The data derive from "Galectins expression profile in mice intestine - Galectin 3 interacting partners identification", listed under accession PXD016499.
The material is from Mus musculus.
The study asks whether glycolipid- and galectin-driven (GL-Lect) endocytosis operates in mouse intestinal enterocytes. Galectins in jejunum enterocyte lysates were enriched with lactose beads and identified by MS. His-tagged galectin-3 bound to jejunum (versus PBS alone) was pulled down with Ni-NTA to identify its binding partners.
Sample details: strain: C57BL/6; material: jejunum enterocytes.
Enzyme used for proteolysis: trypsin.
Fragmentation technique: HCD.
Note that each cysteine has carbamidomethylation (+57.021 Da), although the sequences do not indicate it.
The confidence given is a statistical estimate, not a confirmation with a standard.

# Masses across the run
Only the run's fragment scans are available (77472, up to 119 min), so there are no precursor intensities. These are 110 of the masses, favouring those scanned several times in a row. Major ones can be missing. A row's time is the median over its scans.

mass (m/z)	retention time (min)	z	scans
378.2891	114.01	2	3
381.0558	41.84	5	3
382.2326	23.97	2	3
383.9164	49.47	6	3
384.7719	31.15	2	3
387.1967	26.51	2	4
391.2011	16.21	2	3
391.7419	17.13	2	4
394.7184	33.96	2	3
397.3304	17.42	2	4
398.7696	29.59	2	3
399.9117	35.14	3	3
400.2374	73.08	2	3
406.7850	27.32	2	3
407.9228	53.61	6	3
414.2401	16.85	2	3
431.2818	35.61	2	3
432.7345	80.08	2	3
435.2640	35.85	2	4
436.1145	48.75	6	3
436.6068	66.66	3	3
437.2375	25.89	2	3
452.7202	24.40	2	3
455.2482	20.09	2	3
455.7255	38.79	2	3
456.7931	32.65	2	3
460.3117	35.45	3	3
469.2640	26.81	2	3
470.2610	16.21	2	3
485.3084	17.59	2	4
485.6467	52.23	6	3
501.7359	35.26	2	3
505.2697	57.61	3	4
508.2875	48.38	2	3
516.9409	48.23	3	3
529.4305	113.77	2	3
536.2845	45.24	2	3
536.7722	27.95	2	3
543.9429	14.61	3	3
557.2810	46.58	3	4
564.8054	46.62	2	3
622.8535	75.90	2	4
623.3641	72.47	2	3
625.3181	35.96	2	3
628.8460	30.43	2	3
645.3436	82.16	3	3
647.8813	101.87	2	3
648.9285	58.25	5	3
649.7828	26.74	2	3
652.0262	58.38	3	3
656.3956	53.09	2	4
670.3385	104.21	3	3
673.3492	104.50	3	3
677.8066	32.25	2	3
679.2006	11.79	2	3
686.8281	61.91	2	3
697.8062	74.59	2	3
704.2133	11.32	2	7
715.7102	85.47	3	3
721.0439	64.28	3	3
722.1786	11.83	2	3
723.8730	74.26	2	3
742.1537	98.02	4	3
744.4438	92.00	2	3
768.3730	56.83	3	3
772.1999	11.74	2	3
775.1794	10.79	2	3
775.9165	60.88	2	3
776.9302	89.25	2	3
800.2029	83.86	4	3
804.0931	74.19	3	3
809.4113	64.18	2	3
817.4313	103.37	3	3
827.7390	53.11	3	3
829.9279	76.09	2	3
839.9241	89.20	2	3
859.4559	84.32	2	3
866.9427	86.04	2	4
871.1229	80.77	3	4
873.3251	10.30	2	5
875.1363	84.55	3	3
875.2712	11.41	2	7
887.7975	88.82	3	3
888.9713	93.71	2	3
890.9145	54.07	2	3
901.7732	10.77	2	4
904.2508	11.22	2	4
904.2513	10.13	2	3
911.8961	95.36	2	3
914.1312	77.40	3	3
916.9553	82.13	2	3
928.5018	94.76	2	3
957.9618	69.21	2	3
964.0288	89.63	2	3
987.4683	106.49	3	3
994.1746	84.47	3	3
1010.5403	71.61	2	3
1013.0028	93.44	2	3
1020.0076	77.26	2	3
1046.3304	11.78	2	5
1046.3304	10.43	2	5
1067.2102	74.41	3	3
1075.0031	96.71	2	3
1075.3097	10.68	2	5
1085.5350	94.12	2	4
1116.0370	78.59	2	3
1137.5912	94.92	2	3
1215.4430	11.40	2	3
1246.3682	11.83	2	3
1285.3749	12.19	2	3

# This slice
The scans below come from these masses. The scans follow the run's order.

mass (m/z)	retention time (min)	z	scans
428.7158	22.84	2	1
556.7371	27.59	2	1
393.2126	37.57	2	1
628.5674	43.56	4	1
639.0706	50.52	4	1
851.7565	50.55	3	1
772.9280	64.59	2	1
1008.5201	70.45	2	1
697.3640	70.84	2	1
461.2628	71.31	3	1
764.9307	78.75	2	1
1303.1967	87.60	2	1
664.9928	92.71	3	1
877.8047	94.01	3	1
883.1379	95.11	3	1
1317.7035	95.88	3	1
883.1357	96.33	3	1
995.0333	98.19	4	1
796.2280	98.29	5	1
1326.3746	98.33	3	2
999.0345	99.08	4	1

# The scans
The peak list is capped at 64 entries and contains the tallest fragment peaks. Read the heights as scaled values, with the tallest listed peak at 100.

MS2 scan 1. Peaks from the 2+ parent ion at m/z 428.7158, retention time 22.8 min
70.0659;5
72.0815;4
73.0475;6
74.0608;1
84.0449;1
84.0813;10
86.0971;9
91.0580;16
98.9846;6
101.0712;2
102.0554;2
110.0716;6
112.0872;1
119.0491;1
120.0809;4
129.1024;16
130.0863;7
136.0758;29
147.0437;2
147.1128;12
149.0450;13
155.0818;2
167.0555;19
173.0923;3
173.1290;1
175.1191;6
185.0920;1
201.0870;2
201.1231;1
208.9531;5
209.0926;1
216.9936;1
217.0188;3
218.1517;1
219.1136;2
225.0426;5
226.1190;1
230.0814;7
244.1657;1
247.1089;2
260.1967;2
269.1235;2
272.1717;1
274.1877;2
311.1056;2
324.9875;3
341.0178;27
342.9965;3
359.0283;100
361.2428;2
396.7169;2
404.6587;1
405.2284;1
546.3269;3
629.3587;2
Fragment ions: 147.1128 (y1 +K) | 260.1967 (y2 +L) | 361.2428 (y3 +T) | 546.3269 (y5 +NA) | 311.1056 (b2 +YM[+15.9949]) | 129.1024 (y1-H2O) | 130.0863 (y1-NH3) | 629.3587 (y6-CH4SO) | 247.1089 (b2-CH4SO) | 396.7169 (prec-CH4SO++) | 74.0608 (immonium T) | 84.0813 (immonium K-NH3) | 86.0971 (immonium L/I) | 136.0758 (immonium Y)
Assignment: YM[+15.9949]NATLK (prob. 0.95)

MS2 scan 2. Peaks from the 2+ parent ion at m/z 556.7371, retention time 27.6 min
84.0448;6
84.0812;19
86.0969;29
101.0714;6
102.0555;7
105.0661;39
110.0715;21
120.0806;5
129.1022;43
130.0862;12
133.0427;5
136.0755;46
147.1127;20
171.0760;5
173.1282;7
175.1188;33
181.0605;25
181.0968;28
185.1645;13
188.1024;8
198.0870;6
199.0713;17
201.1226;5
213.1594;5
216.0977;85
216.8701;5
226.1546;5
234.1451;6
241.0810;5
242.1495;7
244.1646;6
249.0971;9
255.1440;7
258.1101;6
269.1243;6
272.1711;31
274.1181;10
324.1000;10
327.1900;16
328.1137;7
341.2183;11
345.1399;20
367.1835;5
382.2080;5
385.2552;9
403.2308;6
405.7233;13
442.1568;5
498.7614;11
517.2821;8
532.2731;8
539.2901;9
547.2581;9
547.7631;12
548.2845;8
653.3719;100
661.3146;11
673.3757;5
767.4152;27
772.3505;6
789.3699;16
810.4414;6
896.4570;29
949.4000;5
Fragment ions: 175.1188 (y1 +R) | 403.2308 (y3 +LD) | 532.2731 (y4 +E) | 661.3146 (y5 +E) | 789.3699 (y6 +Q) | 949.4000 (y7 +C) | 324.1000 (b2 +YC) | 772.3505 (y6-NH3) | 84.0448 (immonium E-H2O) | 86.0969 (immonium L/I) | 101.0714 (immonium Q) | 102.0555 (immonium E) | 133.0427 (immonium C(cam)) | 136.0755 (immonium Y)
Assignment: YCQEELDR (prob. 0.99)

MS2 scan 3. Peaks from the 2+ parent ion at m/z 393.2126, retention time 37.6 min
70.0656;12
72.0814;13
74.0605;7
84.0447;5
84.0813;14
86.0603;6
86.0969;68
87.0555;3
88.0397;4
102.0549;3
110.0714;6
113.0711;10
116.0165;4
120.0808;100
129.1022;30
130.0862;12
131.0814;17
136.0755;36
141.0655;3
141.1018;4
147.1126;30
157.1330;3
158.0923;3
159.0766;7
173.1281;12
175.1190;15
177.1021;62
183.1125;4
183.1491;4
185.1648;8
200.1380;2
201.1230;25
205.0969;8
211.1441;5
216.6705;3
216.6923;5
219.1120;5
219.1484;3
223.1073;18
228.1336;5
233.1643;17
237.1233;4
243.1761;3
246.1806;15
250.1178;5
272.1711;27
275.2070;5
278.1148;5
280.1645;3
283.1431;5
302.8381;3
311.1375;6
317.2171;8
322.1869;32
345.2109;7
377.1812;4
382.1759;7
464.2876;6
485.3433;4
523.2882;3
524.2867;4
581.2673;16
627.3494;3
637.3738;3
Fragment ions: 147.1126 (y1 +K) | 246.1806 (y2 +V) | 317.2171 (y3 +A) | 464.2876 (y4 +F) | 627.3494 (y5 +Y) | 159.0766 (b2 +GT) | 129.1022 (y1-H2O) | 130.0862 (y1-NH3) | 141.0655 (b2-H2O) | 131.0814 (a2) | 382.1759 (int(YFA)) | 72.0814 (immonium V) | 74.0605 (immonium T) | 84.0813 (immonium K-NH3) | 120.0808 (immonium F) | 136.0755 (immonium Y)
Assignment: GTYFAVK (prob. 0.85)

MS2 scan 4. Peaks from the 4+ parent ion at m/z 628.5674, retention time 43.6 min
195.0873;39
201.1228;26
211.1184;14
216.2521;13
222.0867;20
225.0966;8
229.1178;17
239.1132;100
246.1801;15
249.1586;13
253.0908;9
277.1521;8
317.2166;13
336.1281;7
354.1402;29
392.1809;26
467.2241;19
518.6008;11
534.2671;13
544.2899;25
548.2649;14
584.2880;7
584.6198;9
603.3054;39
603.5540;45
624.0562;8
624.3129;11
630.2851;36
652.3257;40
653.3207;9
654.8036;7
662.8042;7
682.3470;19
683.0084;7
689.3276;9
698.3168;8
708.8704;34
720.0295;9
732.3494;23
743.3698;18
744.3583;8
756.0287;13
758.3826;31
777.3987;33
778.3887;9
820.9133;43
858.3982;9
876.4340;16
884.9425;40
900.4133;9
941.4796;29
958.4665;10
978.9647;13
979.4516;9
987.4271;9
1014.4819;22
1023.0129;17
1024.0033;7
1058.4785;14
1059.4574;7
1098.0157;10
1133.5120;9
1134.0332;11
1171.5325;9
Fragment ions: 246.1801 (y2 +VK) | 317.2166 (y3 +A) | 544.2899 (y9++) | 652.3257 (y11++ +SE) | 708.8704 (y12++ +I) | 777.3987 (y13++ +H) | 518.6008 (y13+++) | 820.9133 (y14++ +S) | 884.9425 (y15++ +Q) | 941.4796 (y16++ +I) | 1023.0129 (y17++ +Y) | 682.3470 (y17+++) | 758.3826 (y19+++ +DL) | 603.3054 (y20++++ +H) | 239.1132 (b2 +TH) | 354.1402 (b3 +D) | 467.2241 (b4 +L) | 630.2851 (b5 +Y) | 743.3698 (b6 +I) | 958.4665 (b8 +QS) | 548.2649 (b9++ +H) | 689.3276 (b17+++) | 1098.0157 (b18++ +E) | 732.3494 (b18+++) | 756.0287 (b19+++ +A) | 876.4340 (y15-NH3++) | 336.1281 (b3-H2O) | 211.1184 (a2) | 624.0562 (prec-H2O++++) | 624.3129 (prec-NH3++++) | 201.1228 (int(IS)) | 225.0966 (int(SH)) | 229.1178 (int(DL)) | 249.1586 (int(LY-CO)) | 253.0908 (int(HD)) | 277.1521 (int(LY)) | 392.1809 (int(DLY)) | 603.5540 (y20++++ 13C)
Assignment: THDLYIQSHISENREEIEAVK (prob. 0.99)

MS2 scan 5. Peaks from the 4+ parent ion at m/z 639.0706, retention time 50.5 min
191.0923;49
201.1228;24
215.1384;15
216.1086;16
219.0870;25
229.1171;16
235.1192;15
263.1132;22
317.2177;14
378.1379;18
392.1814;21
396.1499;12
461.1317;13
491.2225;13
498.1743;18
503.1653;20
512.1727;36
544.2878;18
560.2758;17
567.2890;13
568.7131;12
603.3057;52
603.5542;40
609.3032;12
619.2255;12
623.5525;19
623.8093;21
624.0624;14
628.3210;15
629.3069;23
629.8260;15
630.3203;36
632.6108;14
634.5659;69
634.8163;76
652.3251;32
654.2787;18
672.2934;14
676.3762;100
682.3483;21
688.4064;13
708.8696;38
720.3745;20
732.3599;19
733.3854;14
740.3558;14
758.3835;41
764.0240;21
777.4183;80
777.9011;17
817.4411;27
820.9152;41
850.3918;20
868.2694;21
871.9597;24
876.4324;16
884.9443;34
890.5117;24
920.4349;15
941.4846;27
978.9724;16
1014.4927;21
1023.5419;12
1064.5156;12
Relative to scan 4, this peptide measures about 42.01 Da heavier. Recurring here: scan 4's y11++, y12++, y14++, y15++, y16++, y17+++, y19+++ and y20++++. Shifted by that mass: scan 4's b3 to 396.1499, b5 to 672.2934.
Fragment ions: 317.2177 (y3 +AVK) | 544.2878 (y9++) | 652.3251 (y11++ +SE) | 708.8696 (y12++ +I) | 820.9152 (y14++ +SH) | 884.9443 (y15++ +Q) | 941.4846 (y16++ +I) | 682.3483 (y17+++ +Y) | 758.3835 (y19+++ +DL) | 603.3057 (y20++++ +H) | 396.1499 (b3 +[+42.0106]-THD) | 672.2934 (b5 +LY) | 876.4324 (y15-NH3++) | 1014.4927 (y17-NH3++) | 263.1132 (b2-H2O) | 378.1379 (b3-H2O) | 491.2225 (b4-H2O) | 634.5659 (prec-H2O++++) | 634.8163 (prec-NH3++++) | 392.1814 (int(DLY)) | 603.5542 (y20++++ 13C)
Assignment: [+42.0106]-THDLYIQSHISENREEIEAVK (prob. 0.85)

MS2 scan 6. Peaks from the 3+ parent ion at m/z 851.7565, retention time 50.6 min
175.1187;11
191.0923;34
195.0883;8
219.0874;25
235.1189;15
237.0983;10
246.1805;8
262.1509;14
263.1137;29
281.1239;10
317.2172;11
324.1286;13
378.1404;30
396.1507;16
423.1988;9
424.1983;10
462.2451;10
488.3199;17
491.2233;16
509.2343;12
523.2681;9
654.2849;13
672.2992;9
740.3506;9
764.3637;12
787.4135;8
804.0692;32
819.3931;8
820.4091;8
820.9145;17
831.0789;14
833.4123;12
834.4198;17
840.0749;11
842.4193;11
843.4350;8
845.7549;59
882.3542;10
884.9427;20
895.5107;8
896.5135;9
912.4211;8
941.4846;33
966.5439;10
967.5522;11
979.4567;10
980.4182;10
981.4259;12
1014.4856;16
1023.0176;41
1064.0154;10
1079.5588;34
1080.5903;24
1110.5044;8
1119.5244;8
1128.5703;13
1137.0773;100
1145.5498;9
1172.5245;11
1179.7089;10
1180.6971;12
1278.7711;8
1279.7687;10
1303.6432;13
Fragment ions: 246.1805 (y2 +VK) | 317.2172 (y3 +A) | 1303.6432 (y11) | 820.9145 (y14++ +SHI) | 884.9427 (y15++ +Q) | 941.4846 (y16++ +I) | 1023.0176 (y17++ +Y) | 1079.5588 (y18++ +L) | 1137.0773 (y19++ +D) | 804.0692 (y20+++ +H) | 281.1239 (b2 +[+42.0106]-TH) | 396.1507 (b3 +D) | 509.2343 (b4 +L) | 672.2992 (b5 +Y) | 263.1137 (b2-H2O) | 378.1404 (b3-H2O) | 491.2233 (b4-H2O) | 654.2849 (b5-H2O) | 1119.5244 (b9-H2O) | 1110.5044 (b18-NH3++) | 845.7549 (prec-H2O+++)
Assignment: [+42.0106]-THDLYIQSHISENREEIEAVK (prob. 0.35)

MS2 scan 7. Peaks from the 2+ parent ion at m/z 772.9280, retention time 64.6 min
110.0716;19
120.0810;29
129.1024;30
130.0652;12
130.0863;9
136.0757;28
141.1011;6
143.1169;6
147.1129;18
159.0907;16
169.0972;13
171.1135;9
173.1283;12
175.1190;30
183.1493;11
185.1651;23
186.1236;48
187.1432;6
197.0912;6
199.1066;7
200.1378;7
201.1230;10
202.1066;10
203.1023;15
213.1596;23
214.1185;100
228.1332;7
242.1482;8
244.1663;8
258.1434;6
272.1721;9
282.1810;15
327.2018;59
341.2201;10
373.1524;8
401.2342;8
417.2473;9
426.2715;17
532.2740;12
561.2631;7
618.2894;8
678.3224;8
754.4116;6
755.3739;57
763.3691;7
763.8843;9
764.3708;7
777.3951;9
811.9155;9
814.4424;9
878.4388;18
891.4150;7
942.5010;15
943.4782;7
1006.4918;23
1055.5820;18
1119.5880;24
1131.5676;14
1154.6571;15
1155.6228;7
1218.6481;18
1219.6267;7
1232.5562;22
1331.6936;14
Fragment ions: 175.1190 (y1 +R) | 678.3224 (y5) | 777.3951 (y6 +V) | 878.4388 (y7 +T) | 1006.4918 (y8 +Q) | 1119.5880 (y9 +L) | 1218.6481 (y10 +V) | 214.1185 (b2 +NV) | 327.2018 (b3 +I) | 426.2715 (b4 +V) | 814.4424 (y7-CH4SO) | 942.5010 (y8-CH4SO) | 1055.5820 (y9-CH4SO) | 1154.6571 (y10-CH4SO) | 197.0912 (b2-NH3) | 186.1236 (a2) | 341.2201 (int(VLQ))
Assignment: NVIVLQTVM[+15.9949]QEVR (prob. 0.99)

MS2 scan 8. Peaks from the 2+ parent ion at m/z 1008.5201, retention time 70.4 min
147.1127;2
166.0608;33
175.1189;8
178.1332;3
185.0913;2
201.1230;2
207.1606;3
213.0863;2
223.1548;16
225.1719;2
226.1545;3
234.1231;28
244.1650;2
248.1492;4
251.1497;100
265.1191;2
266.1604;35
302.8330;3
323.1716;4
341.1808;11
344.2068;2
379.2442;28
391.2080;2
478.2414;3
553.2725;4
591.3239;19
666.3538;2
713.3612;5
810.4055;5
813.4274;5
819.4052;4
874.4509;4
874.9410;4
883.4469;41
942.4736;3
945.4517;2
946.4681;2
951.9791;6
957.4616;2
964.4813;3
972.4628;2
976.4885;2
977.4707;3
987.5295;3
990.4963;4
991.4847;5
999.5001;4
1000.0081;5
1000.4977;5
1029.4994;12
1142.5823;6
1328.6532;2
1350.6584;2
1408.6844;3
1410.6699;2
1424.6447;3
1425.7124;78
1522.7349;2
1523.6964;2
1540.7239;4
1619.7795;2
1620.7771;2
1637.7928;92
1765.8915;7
Fragment ions: 175.1189 (y1 +R) | 553.2725 (y4 +SQY) | 666.3538 (y5 +L) | 813.4274 (y6 +F) | 942.4736 (y7 +E) | 1029.4994 (y8 +S) | 1142.5823 (y9 +L) | 1328.6532 (y10 +W) | 1425.7124 (y11 +P) | 713.3612 (y11++) | 1540.7239 (y12 +D) | 1637.7928 (y13 +P) | 819.4052 (y13++) | 1765.8915 (y14 +K) | 883.4469 (y14++) | 951.9791 (y15++ +H) | 251.1497 (b2 +IH) | 379.2442 (b3 +K) | 591.3239 (b5 +PD) | 874.4509 (b7 +PW) | 987.5295 (b8 +L) | 1408.6844 (y11-NH3) | 1522.7349 (y12-H2O) | 1523.6964 (y12-NH3) | 1619.7795 (y13-H2O) | 1620.7771 (y13-NH3) | 874.9410 (y14-NH3++) | 223.1548 (a2) | 1000.0081 (prec-NH3++) | 185.0913 (int(PD-CO)) | 201.1230 (int(LS)) | 213.0863 (int(PD)) | 226.1545 (int(KP)) | 266.1604 (int(HK)) | 341.1808 (int(KPD)) | 478.2414 (int(HKPD))
Assignment: IHKPDPWLSEFLSQYR (prob. 0.99)

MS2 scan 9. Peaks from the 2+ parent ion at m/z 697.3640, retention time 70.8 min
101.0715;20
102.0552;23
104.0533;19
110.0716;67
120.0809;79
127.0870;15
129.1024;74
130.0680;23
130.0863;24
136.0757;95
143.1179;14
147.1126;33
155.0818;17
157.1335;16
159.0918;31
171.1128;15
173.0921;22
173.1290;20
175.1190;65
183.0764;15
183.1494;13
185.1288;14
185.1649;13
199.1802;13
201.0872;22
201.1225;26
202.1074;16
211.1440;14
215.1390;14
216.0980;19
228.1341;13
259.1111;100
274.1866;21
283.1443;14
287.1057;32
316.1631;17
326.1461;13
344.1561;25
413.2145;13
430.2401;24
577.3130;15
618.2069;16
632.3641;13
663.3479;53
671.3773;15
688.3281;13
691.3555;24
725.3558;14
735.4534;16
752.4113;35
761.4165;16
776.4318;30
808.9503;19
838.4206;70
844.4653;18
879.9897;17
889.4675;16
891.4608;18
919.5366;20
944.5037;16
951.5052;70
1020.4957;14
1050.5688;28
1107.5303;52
Fragment ions: 175.1190 (y1 +R) | 430.2401 (y4 +PGT) | 577.3130 (y5 +F) | 691.3555 (y6 +N) | 838.4206 (y7 +F) | 951.5052 (y8 +I) | 1050.5688 (y9 +V) | 216.0980 (b3 +GAS) | 344.1561 (b5 +GA) | 316.1631 (y3-NH3) | 413.2145 (y4-NH3) | 326.1461 (b5-H2O) | 101.0715 (a2) | 228.1341 (int(GAV)) | 120.0809 (immonium F)
Assignment: GASGAVIFNFPGTR (prob. 0.99)

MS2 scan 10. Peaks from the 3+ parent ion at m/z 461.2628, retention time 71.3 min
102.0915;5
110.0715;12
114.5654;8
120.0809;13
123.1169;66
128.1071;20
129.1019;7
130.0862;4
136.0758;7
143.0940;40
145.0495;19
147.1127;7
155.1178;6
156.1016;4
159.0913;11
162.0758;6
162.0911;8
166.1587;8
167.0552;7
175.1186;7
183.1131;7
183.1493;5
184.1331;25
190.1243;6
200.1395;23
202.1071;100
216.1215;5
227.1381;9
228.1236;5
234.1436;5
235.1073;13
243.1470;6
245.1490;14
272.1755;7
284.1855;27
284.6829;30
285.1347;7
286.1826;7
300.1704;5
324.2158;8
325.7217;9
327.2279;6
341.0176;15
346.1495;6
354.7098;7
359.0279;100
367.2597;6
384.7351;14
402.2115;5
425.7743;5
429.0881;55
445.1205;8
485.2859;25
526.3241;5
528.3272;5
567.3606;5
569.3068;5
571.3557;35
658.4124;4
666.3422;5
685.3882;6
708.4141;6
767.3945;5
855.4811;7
Fragment ions: 175.1186 (y1 +R) | 571.3557 (y5) | 286.1826 (y5++) | 708.4141 (y6 +H) | 354.7098 (y6++) | 855.4811 (y7 +F) | 569.3068 (y9-NH3++) | 200.1395 (a2) | 110.0715 (immonium H) | 120.0809 (immonium F) | 159.0913 (immonium W)
Assignment: NLWLFHPIVSR (prob. 0.90)

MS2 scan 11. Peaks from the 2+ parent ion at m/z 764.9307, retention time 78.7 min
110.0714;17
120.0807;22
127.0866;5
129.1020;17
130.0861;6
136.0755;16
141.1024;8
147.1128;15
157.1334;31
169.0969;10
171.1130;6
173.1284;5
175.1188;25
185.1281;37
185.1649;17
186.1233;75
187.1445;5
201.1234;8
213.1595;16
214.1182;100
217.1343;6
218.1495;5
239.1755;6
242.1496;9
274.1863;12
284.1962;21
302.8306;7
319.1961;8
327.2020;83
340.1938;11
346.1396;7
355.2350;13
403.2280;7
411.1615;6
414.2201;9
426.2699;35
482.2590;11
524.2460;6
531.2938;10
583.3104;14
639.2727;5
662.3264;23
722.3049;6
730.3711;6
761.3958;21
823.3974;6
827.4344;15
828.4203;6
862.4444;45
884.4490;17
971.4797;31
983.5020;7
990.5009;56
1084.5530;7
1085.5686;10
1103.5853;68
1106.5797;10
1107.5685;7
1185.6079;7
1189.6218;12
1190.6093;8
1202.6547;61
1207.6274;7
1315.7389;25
Against scan 7, the neutral mass is about 15.99 Da lighter. The peaks in common include that scan's b2, b3, b4 and y1. Moved by the same mass: scan 7's y5 to 662.3264, y6 to 761.3958, y7 to 862.4444, y8 to 990.5009, y9 to 1103.5853.
Fragment ions: 175.1188 (y1 +R) | 274.1863 (y2 +V) | 403.2280 (y3 +E) | 662.3264 (y5 +MQ) | 761.3958 (y6 +V) | 862.4444 (y7 +T) | 990.5009 (y8 +Q) | 1103.5853 (y9 +L) | 1202.6547 (y10 +V) | 1315.7389 (y11 +I) | 214.1182 (b2 +NV) | 327.2020 (b3 +I) | 426.2699 (b4 +V) | 1085.5686 (y9-H2O) | 186.1233 (a2) | 173.1284 (int(TV-CO)) | 185.1649 (int(VI-CO)) | 201.1234 (int(TV)) | 213.1595 (int(VI)) | 242.1496 (int(LQ))
Assignment: NVIVLQTVMQEVR (prob. 0.99)
Probable co-eluting peptide: ALVAIGTHDLDTLSGPFTYTAK/3 at m/z 764.40, with 147.1128 (y1) | 185.1281 (b2) | 218.1495 (y2) | 284.1962 (b3) | 319.1961 (y3) | 355.2350 (b4) | 482.2590 (y4) | 583.3104 (y5) | 730.3711 (y6) | 884.4490 (y8) | 971.4797 (y9) | 1106.5797 (b11) | 1185.6079 (y11) | 1207.6274 (b12)

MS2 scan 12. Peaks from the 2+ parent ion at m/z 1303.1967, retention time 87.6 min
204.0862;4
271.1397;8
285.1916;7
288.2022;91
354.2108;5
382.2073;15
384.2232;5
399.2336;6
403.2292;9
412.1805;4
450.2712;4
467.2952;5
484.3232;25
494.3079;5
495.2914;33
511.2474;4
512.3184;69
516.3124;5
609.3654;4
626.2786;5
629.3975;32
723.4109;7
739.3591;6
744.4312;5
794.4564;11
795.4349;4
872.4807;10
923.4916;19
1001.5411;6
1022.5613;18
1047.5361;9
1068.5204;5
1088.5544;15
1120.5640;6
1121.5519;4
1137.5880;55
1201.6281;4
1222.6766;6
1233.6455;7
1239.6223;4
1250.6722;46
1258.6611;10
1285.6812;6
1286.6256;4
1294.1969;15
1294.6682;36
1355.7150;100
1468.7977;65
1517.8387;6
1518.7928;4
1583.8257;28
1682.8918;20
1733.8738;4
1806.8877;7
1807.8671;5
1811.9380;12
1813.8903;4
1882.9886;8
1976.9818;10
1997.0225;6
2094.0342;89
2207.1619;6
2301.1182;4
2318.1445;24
Fragment ions: 288.2022 (y2 +LR) | 403.2292 (y3 +D) | 516.3124 (y4 +L) | 629.3975 (y5 +L) | 744.4312 (y6 +D) | 872.4807 (y7 +Q) | 1088.5544 (y9 +SE) | 1201.6281 (y10 +L) | 1258.6611 (y11 +G) | 1355.7150 (y12 +P) | 1468.7977 (y13 +L) | 1583.8257 (y14 +D) | 1682.8918 (y15 +V) | 1811.9380 (y16 +E) | 1882.9886 (y17 +A) | 1997.0225 (y18 +N) | 1047.5361 (y19++ +P) | 2207.1619 (y20 +L) | 285.1916 (b3 +KGV) | 399.2336 (b4 +N) | 512.3184 (b5 +L) | 609.3654 (b6 +P) | 723.4109 (b7 +N) | 794.4564 (b8 +A) | 923.4916 (b9 +E) | 1022.5613 (b10 +V) | 1137.5880 (b11 +D) | 1250.6722 (b12 +L) | 1517.8387 (b15 +PGL) | 1976.9818 (b19) | 382.2073 (b4-NH3) | 494.3079 (b5-H2O) | 495.2914 (b5-NH3) | 1120.5640 (b11-NH3) | 1233.6455 (b12-NH3) | 484.3232 (a5) | 1222.6766 (a12) | 1294.1969 (prec-H2O++) | 1294.6682 (prec-NH3++) | 271.1397 (int(GVN)) | 384.2232 (int(GVNL)) | 412.1805 (int(PNAE)) | 511.2474 (int(PNAEV)) | 626.2786 (int(PNAEVD))
Assignment: KGVNLPNAEVDLPGLSEQDLLDLR (prob. 0.99)

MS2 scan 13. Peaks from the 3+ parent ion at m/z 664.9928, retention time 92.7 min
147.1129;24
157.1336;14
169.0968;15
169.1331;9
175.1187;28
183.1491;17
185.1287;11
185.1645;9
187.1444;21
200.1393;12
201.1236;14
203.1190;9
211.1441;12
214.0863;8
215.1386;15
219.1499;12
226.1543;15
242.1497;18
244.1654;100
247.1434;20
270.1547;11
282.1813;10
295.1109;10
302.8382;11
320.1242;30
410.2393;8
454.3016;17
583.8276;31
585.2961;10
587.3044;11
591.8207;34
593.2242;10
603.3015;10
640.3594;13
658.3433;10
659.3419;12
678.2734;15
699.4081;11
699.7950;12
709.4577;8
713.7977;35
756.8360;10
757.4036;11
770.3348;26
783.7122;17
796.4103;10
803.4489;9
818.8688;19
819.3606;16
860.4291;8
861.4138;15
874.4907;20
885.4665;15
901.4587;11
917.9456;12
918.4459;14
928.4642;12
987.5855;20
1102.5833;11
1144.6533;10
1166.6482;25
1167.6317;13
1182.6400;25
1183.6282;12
Fragment ions: 147.1129 (y1 +K) | 244.1654 (y2 +P) | 454.3016 (y4 +PI) | 709.4577 (y7 +AAI) | 860.4291 (y16++) | 917.9456 (y17++ +D) | 226.1543 (y2-H2O) | 918.4459 (y17++ 13C)
Assignment: GTDECAIESIAVAAIPIPK plus a calcium ion in place of two protons (+37.947 Da), site not determined (prob. 0.40)

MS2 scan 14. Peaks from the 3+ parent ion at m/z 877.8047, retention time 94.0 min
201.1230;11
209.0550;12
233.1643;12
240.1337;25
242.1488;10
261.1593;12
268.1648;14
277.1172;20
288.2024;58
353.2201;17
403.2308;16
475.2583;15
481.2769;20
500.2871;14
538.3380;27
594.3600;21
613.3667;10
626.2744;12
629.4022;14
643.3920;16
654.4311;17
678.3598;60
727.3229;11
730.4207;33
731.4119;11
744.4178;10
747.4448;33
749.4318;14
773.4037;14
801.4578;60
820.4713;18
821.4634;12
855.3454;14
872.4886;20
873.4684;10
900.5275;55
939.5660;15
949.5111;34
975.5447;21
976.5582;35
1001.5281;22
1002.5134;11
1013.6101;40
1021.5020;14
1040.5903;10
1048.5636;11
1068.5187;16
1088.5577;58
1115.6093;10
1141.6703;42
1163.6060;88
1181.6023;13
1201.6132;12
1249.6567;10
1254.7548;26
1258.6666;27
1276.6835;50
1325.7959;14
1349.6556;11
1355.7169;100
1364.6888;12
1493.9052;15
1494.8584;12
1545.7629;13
Fragment ions: 288.2024 (y2 +LR) | 403.2308 (y3 +D) | 629.4022 (y5 +LL) | 744.4178 (y6 +D) | 872.4886 (y7 +Q) | 1001.5281 (y8 +E) | 1088.5577 (y9 +S) | 1258.6666 (y11 +GL) | 1355.7169 (y12 +P) | 678.3598 (y12++) | 538.3380 (b5) | 749.4318 (b7 +PN) | 820.4713 (b8 +A) | 949.5111 (b9 +E) | 475.2583 (b9++) | 1163.6060 (b11 +VD) | 1276.6835 (b12 +L) | 261.1593 (b5-NH3++) | 731.4119 (b7-H2O) | 201.1230 (int(LS)) | 268.1648 (int(LPG)) | 626.2744 (int(PNAEVD))
Assignment: [+26.0157]-KGVNLPNAEVDLPGLSEQDLLDLR (prob. 0.40)

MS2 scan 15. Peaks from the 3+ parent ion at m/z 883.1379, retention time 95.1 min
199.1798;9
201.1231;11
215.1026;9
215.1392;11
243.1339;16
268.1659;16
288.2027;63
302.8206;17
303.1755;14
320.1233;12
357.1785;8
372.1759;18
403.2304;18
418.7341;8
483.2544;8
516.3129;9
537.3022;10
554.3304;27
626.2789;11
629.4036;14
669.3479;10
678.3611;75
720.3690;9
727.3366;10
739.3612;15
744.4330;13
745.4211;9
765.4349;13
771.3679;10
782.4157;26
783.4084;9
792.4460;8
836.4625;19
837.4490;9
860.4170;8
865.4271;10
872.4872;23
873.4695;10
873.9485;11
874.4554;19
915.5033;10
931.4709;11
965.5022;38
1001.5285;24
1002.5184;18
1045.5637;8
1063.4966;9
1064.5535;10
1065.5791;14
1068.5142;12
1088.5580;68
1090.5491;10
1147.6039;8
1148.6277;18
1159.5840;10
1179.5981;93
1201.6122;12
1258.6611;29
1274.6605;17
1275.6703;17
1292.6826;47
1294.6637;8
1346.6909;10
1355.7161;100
Fragment ions: 288.2027 (y2 +LR) | 403.2304 (y3 +D) | 516.3129 (y4 +L) | 629.4036 (y5 +L) | 744.4330 (y6 +D) | 872.4872 (y7 +Q) | 1001.5285 (y8 +E) | 1088.5580 (y9 +S) | 1258.6611 (y11 +GL) | 1355.7161 (y12 +P) | 678.3611 (y12++) | 554.3304 (b5) | 836.4625 (b8 +PNA) | 418.7341 (b8++) | 965.5022 (b9 +E) | 483.2544 (b9++) | 1179.5981 (b11 +VD) | 1292.6826 (b12 +L) | 783.4084 (y14-H2O++) | 537.3022 (b5-NH3) | 1274.6605 (b12-H2O) | 1275.6703 (b12-NH3) | 201.1231 (int(LS)) | 215.1026 (int(VD)) | 268.1659 (int(LPG)) | 357.1785 (int(QDL)) | 626.2789 (int(PNAEVD))
Assignment: [+42.0106]-KGVNLPNAEVDLPGLSEQDLLDLR (prob. 0.45)

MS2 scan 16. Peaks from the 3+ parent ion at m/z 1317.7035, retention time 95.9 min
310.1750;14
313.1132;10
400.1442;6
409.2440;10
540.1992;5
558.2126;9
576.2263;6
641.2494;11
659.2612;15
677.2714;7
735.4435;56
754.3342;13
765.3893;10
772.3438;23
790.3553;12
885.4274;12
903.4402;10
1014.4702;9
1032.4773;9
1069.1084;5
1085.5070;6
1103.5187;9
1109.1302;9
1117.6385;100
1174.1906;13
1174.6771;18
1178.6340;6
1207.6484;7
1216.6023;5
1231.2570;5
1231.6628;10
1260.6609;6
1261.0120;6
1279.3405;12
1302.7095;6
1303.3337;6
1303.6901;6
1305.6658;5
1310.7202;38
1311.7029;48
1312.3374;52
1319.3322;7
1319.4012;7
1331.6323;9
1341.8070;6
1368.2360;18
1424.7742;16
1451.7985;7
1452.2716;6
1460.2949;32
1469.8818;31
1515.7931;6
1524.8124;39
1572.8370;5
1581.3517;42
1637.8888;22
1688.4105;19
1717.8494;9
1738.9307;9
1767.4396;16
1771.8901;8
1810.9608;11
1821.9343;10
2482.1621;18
Fragment ions: 310.1750 (y2 +YK) | 409.2440 (y3 +V) | 1341.8070 (y11) | 1469.8818 (y12 +K) | 735.4435 (y12++) | 1069.1084 (y18++) | 1117.6385 (y19++ +P) | 1174.1906 (y20++ +L) | 1310.7202 (y22++ +CI) | 1368.2360 (y23++ +D) | 1424.7742 (y24++ +L) | 1460.2949 (y25++ +A) | 1524.8124 (y26++ +E) | 1581.3517 (y27++ +L) | 1637.8888 (y28++ +L) | 1688.4105 (y29++ +T) | 1738.9307 (y30++ +T) | 1767.4396 (y31++ +G) | 1810.9608 (y32++ +S) | 576.2263 (b7) | 677.2714 (b8 +T) | 790.3553 (b9 +L) | 903.4402 (b10 +L) | 1032.4773 (b11 +E) | 1103.5187 (b12 +A) | 1216.6023 (b13 +L) | 1331.6323 (b14 +D) | 1717.8494 (b17 +CIL) | 1305.6658 (b25++) | 1109.1302 (y19-NH3++) | 1451.7985 (y25-NH3++) | 1572.8370 (y27-NH3++) | 313.1132 (b4-H2O) | 400.1442 (b5-H2O) | 558.2126 (b7-H2O) | 659.2612 (b8-H2O) | 772.3438 (b9-H2O) | 885.4274 (b10-H2O) | 1014.4702 (b11-H2O) | 1085.5070 (b12-H2O) | 1311.7029 (prec-H2O+++)
Assignment: DGSASGTTLLEALDCILPPTRPTDKPLRLPLQDVYK (prob. 0.99)

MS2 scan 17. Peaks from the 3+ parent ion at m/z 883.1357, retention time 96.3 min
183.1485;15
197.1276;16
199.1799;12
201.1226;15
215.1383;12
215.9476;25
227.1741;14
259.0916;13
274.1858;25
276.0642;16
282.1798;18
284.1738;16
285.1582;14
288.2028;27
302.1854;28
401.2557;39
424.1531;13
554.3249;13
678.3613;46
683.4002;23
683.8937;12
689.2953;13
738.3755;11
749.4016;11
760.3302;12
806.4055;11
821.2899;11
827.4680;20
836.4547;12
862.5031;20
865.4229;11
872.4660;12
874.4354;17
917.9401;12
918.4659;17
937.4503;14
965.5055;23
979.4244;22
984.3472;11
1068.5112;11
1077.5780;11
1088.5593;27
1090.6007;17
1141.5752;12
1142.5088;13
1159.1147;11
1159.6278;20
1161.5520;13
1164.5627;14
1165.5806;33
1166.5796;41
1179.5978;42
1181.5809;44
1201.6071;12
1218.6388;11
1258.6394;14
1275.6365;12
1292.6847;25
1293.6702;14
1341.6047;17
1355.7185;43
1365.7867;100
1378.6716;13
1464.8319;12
Fragment ions: no assignments
Assignment: unassigned

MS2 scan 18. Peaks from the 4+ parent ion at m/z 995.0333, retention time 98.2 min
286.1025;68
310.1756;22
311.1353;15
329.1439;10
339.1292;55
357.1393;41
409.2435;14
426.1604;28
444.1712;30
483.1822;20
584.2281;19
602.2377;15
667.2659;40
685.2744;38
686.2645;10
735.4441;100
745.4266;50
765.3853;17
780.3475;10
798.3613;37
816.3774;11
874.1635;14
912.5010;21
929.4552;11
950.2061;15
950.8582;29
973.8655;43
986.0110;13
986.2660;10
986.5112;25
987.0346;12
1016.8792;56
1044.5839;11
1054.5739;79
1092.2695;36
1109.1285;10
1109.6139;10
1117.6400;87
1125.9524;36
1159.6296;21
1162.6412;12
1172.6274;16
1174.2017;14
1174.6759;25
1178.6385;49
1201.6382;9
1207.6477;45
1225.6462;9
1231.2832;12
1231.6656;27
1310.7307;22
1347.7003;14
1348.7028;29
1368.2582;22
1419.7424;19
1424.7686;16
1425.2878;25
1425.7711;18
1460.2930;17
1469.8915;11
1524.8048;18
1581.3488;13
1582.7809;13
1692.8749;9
Fragment ions: 310.1756 (y2 +YK) | 409.2435 (y3 +V) | 1469.8915 (y12) | 735.4441 (y12++) | 1117.6400 (y19++) | 745.4266 (y19+++) | 1174.2017 (y20++ +L) | 1310.7307 (y22++ +CI) | 874.1635 (y22+++) | 1368.2582 (y23++ +D) | 912.5010 (y23+++) | 1424.7686 (y24++ +L) | 950.2061 (y24+++) | 1460.2930 (y25++ +A) | 973.8655 (y25+++) | 1524.8048 (y26++ +E) | 1016.8792 (y26+++) | 1581.3488 (y27++ +L) | 1054.5739 (y27+++) | 1092.2695 (y28+++ +L) | 1125.9524 (y29+++ +T) | 1159.6296 (y30+++ +T) | 1178.6385 (y31+++ +G) | 1207.6477 (y32+++ +S) | 286.1025 (b3 +[+26.0157]-DGS) | 357.1393 (b4 +A) | 444.1712 (b5 +S) | 602.2377 (b7 +GT) | 816.3774 (b9 +TL) | 929.4552 (b10 +L) | 1109.1285 (y19-NH3++) | 339.1292 (b4-H2O) | 426.1604 (b5-H2O) | 483.1822 (b6-H2O) | 584.2281 (b7-H2O) | 685.2744 (b8-H2O) | 798.3613 (b9-H2O) | 329.1439 (a4)
Assignment: [+26.0157]-DGSASGTTLLEALDCILPPTRPTDKPLRLPLQDVYK (prob. 0.40)

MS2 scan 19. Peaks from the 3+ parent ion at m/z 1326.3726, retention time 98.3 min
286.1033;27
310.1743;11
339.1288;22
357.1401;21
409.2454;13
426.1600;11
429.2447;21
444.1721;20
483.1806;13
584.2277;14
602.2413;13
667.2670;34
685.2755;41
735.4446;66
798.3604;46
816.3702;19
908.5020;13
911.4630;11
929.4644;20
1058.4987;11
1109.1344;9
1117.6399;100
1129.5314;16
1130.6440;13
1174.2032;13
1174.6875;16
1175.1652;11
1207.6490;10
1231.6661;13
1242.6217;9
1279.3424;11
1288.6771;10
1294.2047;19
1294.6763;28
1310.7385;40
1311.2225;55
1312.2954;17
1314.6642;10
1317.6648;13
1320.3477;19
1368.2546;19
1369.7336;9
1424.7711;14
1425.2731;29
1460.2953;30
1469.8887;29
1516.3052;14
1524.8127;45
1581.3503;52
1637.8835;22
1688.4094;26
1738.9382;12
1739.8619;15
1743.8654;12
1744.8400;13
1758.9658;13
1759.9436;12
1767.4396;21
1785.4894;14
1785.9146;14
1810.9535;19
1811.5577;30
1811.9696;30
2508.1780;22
Fragment ions: 310.1743 (y2 +YK) | 409.2454 (y3 +V) | 1469.8887 (y12) | 735.4446 (y12++) | 1117.6399 (y19++) | 1310.7385 (y22++ +CIL) | 1368.2546 (y23++ +D) | 1424.7711 (y24++ +L) | 1460.2953 (y25++ +A) | 1524.8127 (y26++ +E) | 1581.3503 (y27++ +L) | 1637.8835 (y28++ +L) | 1688.4094 (y29++ +T) | 1738.9382 (y30++ +T) | 1767.4396 (y31++ +G) | 1810.9535 (y32++ +S) | 286.1033 (b3 +[+26.0157]-DGS) | 357.1401 (b4 +A) | 444.1721 (b5 +S) | 602.2413 (b7 +GT) | 816.3702 (b9 +TL) | 929.4644 (b10 +L) | 1058.4987 (b11 +E) | 1129.5314 (b12 +A) | 1242.6217 (b13 +L) | 1743.8654 (b17) | 1109.1344 (y19-NH3++) | 1516.3052 (y26-NH3++) | 1758.9658 (y31-NH3++) | 339.1288 (b4-H2O) | 426.1600 (b5-H2O) | 483.1806 (b6-H2O) | 584.2277 (b7-H2O) | 685.2755 (b8-H2O) | 798.3604 (b9-H2O) | 911.4630 (b10-H2O) | 1320.3477 (prec-H2O+++) | 1425.2731 (y24++ 13C)
Assignment: [+26.0157]-DGSASGTTLLEALDCILPPTRPTDKPLRLPLQDVYK (prob. 0.40)

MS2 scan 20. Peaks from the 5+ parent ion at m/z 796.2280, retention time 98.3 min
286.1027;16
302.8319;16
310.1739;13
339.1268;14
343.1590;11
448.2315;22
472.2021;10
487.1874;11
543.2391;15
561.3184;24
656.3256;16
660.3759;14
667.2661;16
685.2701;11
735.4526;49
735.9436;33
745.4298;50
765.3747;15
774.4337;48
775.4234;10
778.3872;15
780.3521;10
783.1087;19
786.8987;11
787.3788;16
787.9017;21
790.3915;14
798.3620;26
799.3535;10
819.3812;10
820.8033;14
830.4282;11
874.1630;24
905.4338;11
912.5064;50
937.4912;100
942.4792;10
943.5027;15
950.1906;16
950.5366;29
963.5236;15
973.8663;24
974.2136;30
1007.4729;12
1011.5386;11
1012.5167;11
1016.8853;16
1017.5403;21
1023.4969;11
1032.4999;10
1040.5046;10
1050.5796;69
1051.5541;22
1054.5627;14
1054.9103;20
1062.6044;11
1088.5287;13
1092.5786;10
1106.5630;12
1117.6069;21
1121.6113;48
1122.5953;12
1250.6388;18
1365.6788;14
Fragment ions: 310.1739 (y2 +YK) | 735.4526 (y12++) | 745.4298 (y19+++) | 783.1087 (y20+++ +L) | 820.8033 (y21+++ +I) | 874.1630 (y22+++ +C) | 912.5064 (y23+++ +D) | 950.1906 (y24+++ +L) | 973.8663 (y25+++ +A) | 1016.8853 (y26+++ +E) | 286.1027 (b3 +[+26.0157]-DGS) | 339.1268 (b4-H2O) | 685.2701 (b8-H2O) | 798.3620 (b9-H2O) | 1040.5046 (b11-H2O) | 343.1590 (int(QDV))
Assignment: [+26.0157]-DGSASGTTLLEALDCILPPTRPTDKPLRLPLQDVYK (prob. 0.35)

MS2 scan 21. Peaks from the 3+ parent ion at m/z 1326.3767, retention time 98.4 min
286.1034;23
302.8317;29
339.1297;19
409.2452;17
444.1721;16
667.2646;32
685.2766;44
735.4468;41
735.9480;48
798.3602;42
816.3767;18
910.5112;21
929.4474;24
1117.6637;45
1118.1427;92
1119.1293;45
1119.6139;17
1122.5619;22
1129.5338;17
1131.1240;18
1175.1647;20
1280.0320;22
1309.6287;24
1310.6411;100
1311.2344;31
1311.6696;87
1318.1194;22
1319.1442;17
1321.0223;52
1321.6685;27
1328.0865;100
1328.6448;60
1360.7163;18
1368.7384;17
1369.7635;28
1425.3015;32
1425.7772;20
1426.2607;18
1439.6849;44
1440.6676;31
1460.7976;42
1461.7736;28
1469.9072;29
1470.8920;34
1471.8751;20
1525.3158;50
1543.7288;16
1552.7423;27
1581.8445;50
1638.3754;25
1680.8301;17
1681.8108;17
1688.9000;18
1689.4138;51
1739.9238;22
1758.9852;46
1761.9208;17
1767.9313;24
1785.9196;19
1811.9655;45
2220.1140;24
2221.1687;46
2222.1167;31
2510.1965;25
Fragment ions: 409.2452 (y3 +VYK) | 1469.9072 (y12) | 735.4468 (y12++) | 286.1034 (b3 +[+26.0157]-DGS) | 444.1721 (b5 +AS) | 816.3767 (b9) | 929.4474 (b10 +L) | 1129.5338 (b12 +EA) | 1758.9852 (y31-NH3++) | 339.1297 (b4-H2O) | 685.2766 (b8-H2O) | 798.3602 (b9-H2O) | 735.9480 (y12++ 13C)
Assignment: [+26.0157]-DGSASGTTLLEALDCILPPTRPTDKPLRLPLQDVYK (prob. 0.35)

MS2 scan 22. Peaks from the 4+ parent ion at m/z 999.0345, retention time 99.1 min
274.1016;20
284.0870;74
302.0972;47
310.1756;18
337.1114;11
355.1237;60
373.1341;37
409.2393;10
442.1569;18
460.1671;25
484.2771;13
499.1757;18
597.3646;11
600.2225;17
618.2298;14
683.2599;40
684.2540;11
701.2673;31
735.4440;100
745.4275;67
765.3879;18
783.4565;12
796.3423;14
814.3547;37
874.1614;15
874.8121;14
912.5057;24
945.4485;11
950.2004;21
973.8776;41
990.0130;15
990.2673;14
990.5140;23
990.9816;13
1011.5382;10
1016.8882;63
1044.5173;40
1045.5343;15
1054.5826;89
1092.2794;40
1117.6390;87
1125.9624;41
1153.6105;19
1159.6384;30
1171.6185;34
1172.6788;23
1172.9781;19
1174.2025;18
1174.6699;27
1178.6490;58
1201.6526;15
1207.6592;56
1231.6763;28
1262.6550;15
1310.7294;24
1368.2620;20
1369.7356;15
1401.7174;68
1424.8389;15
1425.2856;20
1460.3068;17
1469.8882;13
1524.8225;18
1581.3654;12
Fragment ions: 310.1756 (y2 +YK) | 409.2393 (y3 +V) | 1469.8882 (y12) | 735.4440 (y12++) | 1117.6390 (y19++) | 745.4275 (y19+++) | 1310.7294 (y22++ +CIL) | 874.1614 (y22+++) | 1368.2620 (y23++ +D) | 912.5057 (y23+++) | 950.2004 (y24+++ +L) | 1460.3068 (y25++ +A) | 973.8776 (y25+++) | 1524.8225 (y26++ +E) | 1016.8882 (y26+++) | 1581.3654 (y27++ +L) | 1054.5826 (y27+++) | 1092.2794 (y28+++ +L) | 1125.9624 (y29+++ +T) | 1159.6384 (y30+++ +T) | 1178.6490 (y31+++ +G) | 1207.6592 (y32+++ +S) | 302.0972 (b3 +[+42.0106]-DGS) | 373.1341 (b4 +A) | 460.1671 (b5 +S) | 618.2298 (b7 +GT) | 945.4485 (b10 +TLL) | 284.0870 (b3-H2O) | 355.1237 (b4-H2O) | 442.1569 (b5-H2O) | 499.1757 (b6-H2O) | 600.2225 (b7-H2O) | 701.2673 (b8-H2O) | 814.3547 (b9-H2O) | 274.1016 (a3)
Assignment: [+42.0106]-DGSASGTTLLEALDCILPPTRPTDKPLRLPLQDVYK (prob. 0.40)

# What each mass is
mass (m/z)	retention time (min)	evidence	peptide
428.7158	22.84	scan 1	YM[+15.9949]NATLK
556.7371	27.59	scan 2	YCQEELDR
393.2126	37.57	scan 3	GTYFAVK
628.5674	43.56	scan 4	THDLYIQSHISENREEIEAVK
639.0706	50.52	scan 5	[+42.0106]-THDLYIQSHISENREEIEAVK
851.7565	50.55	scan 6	[+42.0106]-THDLYIQSHISENREEIEAVK (only a guess)
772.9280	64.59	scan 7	NVIVLQTVM[+15.9949]QEVR
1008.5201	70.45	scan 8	IHKPDPWLSEFLSQYR
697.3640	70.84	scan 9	GASGAVIFNFPGTR
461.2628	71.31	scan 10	NLWLFHPIVSR
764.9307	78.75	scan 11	NVIVLQTVMQEVR
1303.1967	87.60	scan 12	KGVNLPNAEVDLPGLSEQDLLDLR
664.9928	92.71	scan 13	GTDECAIESIAVAAIPIPK with a calcium ion in place of two protons (+37.947 Da); the site is not settled (only a guess)
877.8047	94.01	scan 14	[+26.0157]-KGVNLPNAEVDLPGLSEQDLLDLR (only a guess)
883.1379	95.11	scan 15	[+42.0106]-KGVNLPNAEVDLPGLSEQDLLDLR (only a guess)
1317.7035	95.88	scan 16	DGSASGTTLLEALDCILPPTRPTDKPLRLPLQDVYK
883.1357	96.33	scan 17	no label
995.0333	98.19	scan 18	[+26.0157]-DGSASGTTLLEALDCILPPTRPTDKPLRLPLQDVYK (only a guess)
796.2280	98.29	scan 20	[+26.0157]-DGSASGTTLLEALDCILPPTRPTDKPLRLPLQDVYK (only a guess)
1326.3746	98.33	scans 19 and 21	[+26.0157]-DGSASGTTLLEALDCILPPTRPTDKPLRLPLQDVYK (only a guess)
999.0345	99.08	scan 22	[+42.0106]-DGSASGTTLLEALDCILPPTRPTDKPLRLPLQDVYK (only a guess)